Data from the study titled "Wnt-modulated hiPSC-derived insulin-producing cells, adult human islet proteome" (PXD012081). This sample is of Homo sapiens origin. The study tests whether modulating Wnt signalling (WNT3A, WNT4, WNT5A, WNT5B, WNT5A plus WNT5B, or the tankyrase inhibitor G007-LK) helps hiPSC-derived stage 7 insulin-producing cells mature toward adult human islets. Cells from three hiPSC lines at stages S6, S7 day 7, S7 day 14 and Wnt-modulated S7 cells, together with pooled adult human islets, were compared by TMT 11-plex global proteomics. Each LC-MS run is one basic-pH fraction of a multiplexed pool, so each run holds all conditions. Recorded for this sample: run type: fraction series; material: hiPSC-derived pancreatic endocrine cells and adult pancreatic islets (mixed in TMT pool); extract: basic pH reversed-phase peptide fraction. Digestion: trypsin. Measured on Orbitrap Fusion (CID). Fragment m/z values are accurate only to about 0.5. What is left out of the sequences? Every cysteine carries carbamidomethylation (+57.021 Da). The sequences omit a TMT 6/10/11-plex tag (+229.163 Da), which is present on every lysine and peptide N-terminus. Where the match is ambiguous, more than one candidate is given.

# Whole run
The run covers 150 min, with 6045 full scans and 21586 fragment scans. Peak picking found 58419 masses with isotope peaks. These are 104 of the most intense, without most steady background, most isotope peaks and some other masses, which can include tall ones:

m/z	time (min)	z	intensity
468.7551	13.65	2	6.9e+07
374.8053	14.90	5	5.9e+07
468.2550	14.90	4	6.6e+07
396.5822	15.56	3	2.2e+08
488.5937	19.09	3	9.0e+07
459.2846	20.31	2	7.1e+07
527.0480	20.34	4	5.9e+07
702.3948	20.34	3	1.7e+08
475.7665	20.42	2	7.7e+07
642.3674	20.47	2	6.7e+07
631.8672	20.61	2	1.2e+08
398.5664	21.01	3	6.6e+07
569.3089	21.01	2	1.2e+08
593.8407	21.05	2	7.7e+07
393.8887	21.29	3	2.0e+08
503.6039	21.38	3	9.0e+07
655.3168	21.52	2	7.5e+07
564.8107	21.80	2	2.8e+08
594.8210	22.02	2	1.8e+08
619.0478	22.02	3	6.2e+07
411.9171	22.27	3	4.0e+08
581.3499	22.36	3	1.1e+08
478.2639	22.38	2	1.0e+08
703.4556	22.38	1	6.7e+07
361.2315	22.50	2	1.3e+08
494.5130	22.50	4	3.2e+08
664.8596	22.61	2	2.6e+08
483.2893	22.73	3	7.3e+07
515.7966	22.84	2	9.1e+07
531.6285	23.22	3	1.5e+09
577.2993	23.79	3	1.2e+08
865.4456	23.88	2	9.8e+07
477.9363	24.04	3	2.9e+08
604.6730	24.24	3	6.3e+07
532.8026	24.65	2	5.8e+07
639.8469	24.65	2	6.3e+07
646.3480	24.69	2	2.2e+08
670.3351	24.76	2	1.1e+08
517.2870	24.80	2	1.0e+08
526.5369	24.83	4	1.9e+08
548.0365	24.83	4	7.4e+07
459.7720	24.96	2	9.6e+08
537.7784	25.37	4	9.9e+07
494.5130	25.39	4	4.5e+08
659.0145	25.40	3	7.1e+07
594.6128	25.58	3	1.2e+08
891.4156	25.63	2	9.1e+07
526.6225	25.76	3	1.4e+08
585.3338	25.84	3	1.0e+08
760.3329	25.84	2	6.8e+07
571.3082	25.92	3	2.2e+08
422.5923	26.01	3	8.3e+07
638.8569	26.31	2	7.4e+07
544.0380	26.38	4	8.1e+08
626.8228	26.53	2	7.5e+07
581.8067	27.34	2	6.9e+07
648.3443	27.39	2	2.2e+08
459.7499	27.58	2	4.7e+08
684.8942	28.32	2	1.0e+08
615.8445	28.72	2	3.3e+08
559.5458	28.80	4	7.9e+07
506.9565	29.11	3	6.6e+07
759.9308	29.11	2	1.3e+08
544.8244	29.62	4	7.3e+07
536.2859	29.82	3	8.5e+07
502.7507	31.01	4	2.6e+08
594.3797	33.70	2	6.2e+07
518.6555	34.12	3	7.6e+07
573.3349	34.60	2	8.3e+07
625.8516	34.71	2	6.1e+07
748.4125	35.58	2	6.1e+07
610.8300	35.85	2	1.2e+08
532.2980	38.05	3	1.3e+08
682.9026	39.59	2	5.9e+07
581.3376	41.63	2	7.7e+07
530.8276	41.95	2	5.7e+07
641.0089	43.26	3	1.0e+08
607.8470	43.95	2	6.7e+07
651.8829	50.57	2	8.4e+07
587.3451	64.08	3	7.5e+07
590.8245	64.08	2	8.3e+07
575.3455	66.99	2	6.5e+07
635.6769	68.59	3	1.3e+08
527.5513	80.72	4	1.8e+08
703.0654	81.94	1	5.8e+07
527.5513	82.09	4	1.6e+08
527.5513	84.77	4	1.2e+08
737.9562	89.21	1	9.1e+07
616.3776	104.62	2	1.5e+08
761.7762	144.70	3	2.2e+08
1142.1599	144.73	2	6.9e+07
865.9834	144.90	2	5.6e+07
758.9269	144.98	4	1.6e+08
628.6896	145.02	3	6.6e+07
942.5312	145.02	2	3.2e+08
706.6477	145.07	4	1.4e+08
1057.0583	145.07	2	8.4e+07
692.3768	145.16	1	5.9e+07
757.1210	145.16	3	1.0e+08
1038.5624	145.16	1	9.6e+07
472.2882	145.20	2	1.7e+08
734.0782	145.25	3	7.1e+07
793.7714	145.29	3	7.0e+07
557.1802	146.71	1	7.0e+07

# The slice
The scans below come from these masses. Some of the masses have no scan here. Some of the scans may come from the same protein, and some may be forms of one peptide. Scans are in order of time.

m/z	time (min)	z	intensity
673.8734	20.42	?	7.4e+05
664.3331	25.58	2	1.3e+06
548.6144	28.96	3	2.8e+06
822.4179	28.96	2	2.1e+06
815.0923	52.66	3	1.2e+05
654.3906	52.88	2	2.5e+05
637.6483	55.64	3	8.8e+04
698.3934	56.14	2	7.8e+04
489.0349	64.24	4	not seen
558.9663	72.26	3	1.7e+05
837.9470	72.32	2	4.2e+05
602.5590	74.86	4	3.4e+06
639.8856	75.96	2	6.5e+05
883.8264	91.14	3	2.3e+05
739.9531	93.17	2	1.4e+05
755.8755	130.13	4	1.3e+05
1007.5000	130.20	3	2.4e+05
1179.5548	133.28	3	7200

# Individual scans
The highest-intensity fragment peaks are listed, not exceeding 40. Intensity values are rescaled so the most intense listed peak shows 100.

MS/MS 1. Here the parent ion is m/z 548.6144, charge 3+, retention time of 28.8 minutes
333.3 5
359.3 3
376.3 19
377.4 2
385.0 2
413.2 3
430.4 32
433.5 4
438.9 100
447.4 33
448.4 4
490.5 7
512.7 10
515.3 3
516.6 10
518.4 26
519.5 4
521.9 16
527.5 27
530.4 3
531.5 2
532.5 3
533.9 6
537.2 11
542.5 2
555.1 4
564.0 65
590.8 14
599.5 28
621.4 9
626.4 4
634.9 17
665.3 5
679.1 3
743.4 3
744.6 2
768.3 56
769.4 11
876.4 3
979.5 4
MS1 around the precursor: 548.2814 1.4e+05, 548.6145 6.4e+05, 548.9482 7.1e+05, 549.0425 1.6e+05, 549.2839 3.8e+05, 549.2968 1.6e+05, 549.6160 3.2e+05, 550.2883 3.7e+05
Top hit: SSGCFPNM(ox)AAK, near certain, 99%
From: Far upstream element-binding protein 3 (FUBP3, Q96I24)
What each peak is:
333.3,y4++
359.3,y1-NH3
376.3,y1 or a2
438.9,y6++
447.4,y2
448.4,y2 M+1
490.5,b7++
512.7,y7++
518.4,y3
519.5,y3 M+1
564.0,b8++
599.5,b9++
621.4,b4
634.9,b10++
665.3,y4
768.3,b5
769.4,b5 M+1
876.4,y6
979.5,b7

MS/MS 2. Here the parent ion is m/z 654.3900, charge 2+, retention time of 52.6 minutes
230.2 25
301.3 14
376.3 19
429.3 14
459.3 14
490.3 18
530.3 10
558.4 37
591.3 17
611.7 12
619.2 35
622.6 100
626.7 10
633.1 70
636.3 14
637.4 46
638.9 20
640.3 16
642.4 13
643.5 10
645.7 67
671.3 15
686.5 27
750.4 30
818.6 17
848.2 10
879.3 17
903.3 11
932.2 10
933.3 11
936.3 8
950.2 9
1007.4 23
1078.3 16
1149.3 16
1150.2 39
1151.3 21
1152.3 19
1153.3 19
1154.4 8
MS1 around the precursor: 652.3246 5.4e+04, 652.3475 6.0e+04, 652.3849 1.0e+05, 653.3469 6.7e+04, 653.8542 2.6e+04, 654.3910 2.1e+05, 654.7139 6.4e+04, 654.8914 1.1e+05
Top hit: AQEIFNK, near certain, 99%
From: Isoform 3 of Voltage-dependent calcium channel subunit alpha-2/delta-1 (CACNA2D1, P54289-3) (or a close relative)
What each peak is:
301.3,b1
376.3,y1
429.3,b2
490.3,y2
530.3,a3
558.4,b3
619.2,y3-H2O
637.4,y3
645.7,precursor-H2O++
671.3,b4
750.4,y4
818.6,b5
879.3,y5
1007.4,y6

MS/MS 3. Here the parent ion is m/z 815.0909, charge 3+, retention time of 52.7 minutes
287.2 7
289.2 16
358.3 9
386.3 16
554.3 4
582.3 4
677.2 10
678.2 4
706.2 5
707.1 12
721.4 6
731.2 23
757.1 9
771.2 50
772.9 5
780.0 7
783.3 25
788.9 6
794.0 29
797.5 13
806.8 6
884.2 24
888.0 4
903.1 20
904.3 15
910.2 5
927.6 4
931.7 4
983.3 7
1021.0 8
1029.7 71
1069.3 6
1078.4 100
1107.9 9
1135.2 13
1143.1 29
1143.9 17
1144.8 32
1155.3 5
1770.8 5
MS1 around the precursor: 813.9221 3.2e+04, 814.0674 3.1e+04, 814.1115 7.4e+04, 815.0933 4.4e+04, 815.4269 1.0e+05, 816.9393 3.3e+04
Top hit: GVPVSGQEAKEPESWDGGR, near certain, 99%
From: Rho guanine nucleotide exchange factor 35 (ARHGEF35, A5YM69) (or a close relative)
What each peak is:
287.2,b1
289.2,y3
358.3,a2
386.3,b2
554.3,a4
582.3,b4
677.2,y6
678.2,y6 M+1
706.2,b10++
731.2,y11++
771.2,b11++
884.2,b13++
888.0,y14++
903.1,y8
927.6,b14++
931.7,y15++
983.3,b8
1029.7,y17++
1078.4,b16++
1135.2,b18++

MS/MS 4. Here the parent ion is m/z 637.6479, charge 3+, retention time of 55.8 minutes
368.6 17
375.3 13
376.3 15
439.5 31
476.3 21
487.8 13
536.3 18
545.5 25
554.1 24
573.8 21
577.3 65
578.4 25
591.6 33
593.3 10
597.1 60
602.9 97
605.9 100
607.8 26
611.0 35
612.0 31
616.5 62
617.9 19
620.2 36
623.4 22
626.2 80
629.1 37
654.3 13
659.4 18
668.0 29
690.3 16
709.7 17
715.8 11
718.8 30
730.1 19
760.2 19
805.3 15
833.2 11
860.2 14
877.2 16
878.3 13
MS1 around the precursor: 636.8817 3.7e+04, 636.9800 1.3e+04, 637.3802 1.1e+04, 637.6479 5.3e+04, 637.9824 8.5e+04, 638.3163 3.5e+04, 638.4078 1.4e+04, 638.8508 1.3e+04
Top hit: IDSANM(ox)NDDITTSLR, near certain, 99%
From: Exosome complex exonuclease RRP44 (DIS3, Q9Y2L1)
What each peak is:
375.3,y3
476.3,y4
545.5,b3
554.1,b8++
577.3,y5
578.4,y5 M+1
591.6,y10++
616.5,b4
668.0,b10++
690.3,y6
718.8,b11++

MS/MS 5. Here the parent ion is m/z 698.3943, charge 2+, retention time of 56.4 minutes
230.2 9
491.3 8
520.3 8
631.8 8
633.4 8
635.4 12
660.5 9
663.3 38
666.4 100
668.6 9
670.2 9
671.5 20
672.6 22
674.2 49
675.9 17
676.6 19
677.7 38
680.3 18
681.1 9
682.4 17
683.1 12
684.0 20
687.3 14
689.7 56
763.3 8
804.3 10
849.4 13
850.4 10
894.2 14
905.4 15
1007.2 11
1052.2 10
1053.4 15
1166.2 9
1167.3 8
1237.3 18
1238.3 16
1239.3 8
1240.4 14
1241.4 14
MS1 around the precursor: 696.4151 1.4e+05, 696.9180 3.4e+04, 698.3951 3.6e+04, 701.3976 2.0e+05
Top hit: NFTGSSALLTR, likely, 75%
From: Trifunctional enzyme subunit alpha, mitochondrial (HADHA, P40939), if the peptide is right
What each peak is:
491.3,b2
689.7,precursor-H2O++
804.3,y8
894.2,b7
905.4,y9
1007.2,b8
1052.2,y10

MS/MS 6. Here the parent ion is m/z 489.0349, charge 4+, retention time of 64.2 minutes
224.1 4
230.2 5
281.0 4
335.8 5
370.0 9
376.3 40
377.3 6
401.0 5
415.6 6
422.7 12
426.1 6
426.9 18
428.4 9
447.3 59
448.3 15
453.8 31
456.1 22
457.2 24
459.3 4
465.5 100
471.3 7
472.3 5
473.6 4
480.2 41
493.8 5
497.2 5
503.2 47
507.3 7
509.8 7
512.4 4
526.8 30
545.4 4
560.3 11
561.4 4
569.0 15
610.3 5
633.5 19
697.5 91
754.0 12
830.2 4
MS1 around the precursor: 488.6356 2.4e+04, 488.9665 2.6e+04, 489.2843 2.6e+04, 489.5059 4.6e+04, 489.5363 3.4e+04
Top hit: EREEHLLEQLAK, near certain, 99%
From: Tripartite motif-containing protein 26 (TRIM26, Q12899)
What each peak is:
224.1,y2++
376.3,y1
377.3,y1 M+1
422.7,b8+++
447.3,y2
448.3,y2 M+1
456.1,b5++
457.2,y6-H2O++ or y6-NH3++
465.5,b9+++ or y6++
503.2,b10+++ or b6-H2O++
512.4,b6++
526.8,b11+++
560.3,y3
561.4,y3 M+1
569.0,b7++
633.5,b8++
697.5,b9++
754.0,b10++

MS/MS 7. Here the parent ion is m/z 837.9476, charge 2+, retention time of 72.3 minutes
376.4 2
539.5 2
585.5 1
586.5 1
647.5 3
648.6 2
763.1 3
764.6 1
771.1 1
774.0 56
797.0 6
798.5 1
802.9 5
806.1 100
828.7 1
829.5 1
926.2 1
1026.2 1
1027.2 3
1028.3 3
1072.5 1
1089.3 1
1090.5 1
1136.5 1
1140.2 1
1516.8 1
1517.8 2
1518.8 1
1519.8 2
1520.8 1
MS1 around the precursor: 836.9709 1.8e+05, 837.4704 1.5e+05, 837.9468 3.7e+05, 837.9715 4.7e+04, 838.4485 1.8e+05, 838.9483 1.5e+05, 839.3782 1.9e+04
Top hit: LQM(ox)ELM(ox)EYK, very likely, 90%
From: Kinesin-like protein KIF21A (KIF21A, Q7Z4S6) (or a close relative)
What each peak is:
539.5,y2
1136.5,b7

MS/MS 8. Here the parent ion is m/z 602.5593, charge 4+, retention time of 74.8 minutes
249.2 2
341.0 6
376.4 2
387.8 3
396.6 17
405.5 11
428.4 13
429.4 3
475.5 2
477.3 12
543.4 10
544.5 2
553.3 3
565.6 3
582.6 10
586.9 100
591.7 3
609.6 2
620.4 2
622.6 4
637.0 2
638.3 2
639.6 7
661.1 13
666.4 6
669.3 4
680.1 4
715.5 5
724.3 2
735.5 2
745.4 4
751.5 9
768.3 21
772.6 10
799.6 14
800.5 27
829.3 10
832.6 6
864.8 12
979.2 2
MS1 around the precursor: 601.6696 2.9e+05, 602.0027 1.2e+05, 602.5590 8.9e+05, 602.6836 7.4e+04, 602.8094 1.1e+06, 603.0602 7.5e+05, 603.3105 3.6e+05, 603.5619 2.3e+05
Top hit: M(ox)CTLIDKFDEHDGPVR, near certain, 99%
From: Coatomer subunit alpha (COPA, P53621)
What each peak is:
341.0,y6++
405.5,y7++
428.4,y4
429.4,y4 M+1
477.3,y10+++
543.4,y5
544.5,y5 M+1
620.4,b3-H2O
661.1,b12+++
751.5,b4
772.6,y11++
829.3,y12++
864.8,b10++

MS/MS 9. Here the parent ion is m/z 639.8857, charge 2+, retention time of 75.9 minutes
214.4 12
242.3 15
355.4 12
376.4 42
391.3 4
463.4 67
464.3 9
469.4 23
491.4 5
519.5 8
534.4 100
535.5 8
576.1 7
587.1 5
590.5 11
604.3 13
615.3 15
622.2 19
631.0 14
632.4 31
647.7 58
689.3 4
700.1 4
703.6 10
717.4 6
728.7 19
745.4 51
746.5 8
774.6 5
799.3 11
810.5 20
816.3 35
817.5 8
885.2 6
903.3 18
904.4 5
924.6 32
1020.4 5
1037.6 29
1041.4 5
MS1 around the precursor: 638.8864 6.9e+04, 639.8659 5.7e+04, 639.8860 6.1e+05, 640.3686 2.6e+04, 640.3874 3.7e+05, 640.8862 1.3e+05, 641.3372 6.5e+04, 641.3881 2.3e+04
Top hit: no confident match

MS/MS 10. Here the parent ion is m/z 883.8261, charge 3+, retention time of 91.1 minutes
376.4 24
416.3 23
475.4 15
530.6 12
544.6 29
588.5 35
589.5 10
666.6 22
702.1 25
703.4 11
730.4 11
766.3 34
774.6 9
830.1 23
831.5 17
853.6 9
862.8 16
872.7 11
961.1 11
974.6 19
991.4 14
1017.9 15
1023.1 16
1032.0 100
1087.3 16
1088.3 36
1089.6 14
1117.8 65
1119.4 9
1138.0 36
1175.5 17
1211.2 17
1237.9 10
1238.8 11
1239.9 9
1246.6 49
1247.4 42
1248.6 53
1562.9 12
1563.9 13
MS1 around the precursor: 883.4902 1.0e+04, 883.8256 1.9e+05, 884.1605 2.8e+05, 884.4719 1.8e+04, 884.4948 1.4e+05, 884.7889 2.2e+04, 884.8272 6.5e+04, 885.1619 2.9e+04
Top hit: ADSINKPFAQQCQDLVK, near certain, 99%
From: Sphingomyelin phosphodiesterase 4 (SMPD4, Q9NXE4)
What each peak is:
376.4,y1
416.3,b2
475.4,y2
544.6,b6++
588.5,y3
589.5,y3 M+1
666.6,b8++
702.1,b9++
703.4,y4
730.4,b5
766.3,b10++
830.1,b11++
831.5,y5
991.4,y6
1017.9,y13++
1032.0,b14++
1088.3,b15++
1117.8,y15++
1119.4,y7
1138.0,b16++
1175.5,y16++
1562.9,y11
1563.9,y11 M+1

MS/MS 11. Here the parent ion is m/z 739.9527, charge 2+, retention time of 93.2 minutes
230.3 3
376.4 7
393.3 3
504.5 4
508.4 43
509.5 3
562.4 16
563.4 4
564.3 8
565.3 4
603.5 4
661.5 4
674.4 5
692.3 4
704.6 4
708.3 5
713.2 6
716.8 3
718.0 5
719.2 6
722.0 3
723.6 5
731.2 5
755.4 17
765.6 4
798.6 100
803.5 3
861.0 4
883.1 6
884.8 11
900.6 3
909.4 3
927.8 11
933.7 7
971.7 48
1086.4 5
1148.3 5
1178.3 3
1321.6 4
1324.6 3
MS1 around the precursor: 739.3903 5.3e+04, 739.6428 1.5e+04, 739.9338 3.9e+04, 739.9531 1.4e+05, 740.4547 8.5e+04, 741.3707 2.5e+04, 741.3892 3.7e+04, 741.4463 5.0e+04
Top hit: YN(deam)ALLAVQK, near certain, 99%
From: V-type proton ATPase subunit H (ATP6V1H, Q9UI12)
What each peak is:
376.4,y1
393.3,b1
504.5,y2
508.4,b2
509.5,b2 M+1
562.4,b3-NH3
563.4,b3-NH3 M+1
603.5,y3
692.3,b4
731.2,precursor-H2O++
900.6,y6
971.7,y7

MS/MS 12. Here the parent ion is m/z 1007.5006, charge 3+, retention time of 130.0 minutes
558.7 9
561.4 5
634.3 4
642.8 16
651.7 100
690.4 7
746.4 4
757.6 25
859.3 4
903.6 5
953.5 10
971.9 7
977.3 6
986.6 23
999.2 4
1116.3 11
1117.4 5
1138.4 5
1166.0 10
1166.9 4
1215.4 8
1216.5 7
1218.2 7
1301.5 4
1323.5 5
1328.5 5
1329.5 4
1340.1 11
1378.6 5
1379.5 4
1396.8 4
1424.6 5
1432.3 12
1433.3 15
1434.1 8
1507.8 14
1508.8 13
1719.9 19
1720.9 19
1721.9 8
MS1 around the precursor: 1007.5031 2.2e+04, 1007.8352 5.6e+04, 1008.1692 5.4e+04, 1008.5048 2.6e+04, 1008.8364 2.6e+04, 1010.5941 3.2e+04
Top hit: LNECLQEVYEPDWPGRDEANK, near certain, 99%
From: Myc box-dependent-interacting protein 1 (BIN1, O00499)
What each peak is:
558.7,y8++ or b7++
561.4,y3
651.7,y9++
690.4,y4
746.4,b4
757.6,y11++
859.3,b5
903.6,y13++
1116.3,b7
1117.4,b7 M+1
1138.4,y17++
1166.0,b17++
1218.2,y18++
1301.5,y9
1323.5,b20++
1378.6,b9
1379.5,b9 M+1
1507.8,b10
1508.8,b10 M+1
1719.9,b12
1720.9,b12 M+1

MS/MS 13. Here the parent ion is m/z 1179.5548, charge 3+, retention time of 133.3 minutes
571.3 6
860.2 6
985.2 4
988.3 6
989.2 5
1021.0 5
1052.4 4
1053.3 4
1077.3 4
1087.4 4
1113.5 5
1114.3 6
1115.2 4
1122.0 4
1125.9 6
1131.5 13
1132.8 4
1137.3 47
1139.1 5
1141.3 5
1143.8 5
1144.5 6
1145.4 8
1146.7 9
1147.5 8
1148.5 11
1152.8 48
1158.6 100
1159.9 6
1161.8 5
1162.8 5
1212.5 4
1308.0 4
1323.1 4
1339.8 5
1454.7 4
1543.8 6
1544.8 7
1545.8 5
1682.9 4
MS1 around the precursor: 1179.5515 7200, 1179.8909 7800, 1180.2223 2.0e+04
Top hit: IIDEEGVESINDM(ox)FHENAM(ox)LQTENNNLR, very likely, 90%
From: Kinesin-like protein KIF21A (KIF21A, Q7Z4S6)
What each peak is:
571.3,b3
860.2,y7
1052.4,b16++
1114.3,b8
1115.2,b8 M+1
1543.8,b12

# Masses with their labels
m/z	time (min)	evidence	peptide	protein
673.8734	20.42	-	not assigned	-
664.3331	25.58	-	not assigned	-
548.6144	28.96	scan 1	SSGCFPNM(ox)AAK	FUBP3
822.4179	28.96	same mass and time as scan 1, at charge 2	SSGCFPNM(ox)AAK	FUBP3
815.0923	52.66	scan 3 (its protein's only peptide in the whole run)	GVPVSGQEAKEPESWDGGR	ARHGEF35 (or a close relative) (rests on one peptide)
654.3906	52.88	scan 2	AQEIFNK	CACNA2D1 (or a close relative)
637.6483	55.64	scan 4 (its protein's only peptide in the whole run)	IDSANM(ox)NDDITTSLR	DIS3 (rests on one peptide)
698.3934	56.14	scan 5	NFTGSSALLTR (uncertain)	HADHA, if the peptide is right
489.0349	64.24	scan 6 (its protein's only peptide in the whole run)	EREEHLLEQLAK	TRIM26 (rests on one peptide)
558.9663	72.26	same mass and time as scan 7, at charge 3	LQM(ox)ELM(ox)EYK	KIF21A (or a close relative)
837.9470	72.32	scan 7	LQM(ox)ELM(ox)EYK	KIF21A (or a close relative)
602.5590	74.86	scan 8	M(ox)CTLIDKFDEHDGPVR	COPA
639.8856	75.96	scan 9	not assigned	-
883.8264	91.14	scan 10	ADSINKPFAQQCQDLVK	SMPD4
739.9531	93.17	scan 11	YN(deam)ALLAVQK	ATP6V1H
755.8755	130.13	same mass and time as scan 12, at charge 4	LNECLQEVYEPDWPGRDEANK	BIN1
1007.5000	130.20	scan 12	LNECLQEVYEPDWPGRDEANK	BIN1
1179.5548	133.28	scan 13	IIDEEGVESINDM(ox)FHENAM(ox)LQTENNNLR	KIF21A

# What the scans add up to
- Scans 7 and 13: 2 peptides of Kinesin-like protein KIF21A (KIF21A, Q7Z4S6). These scans cover residues 396-404 and 409-436 of its 1674 residues. 1 of the peptides could also come from a close relative.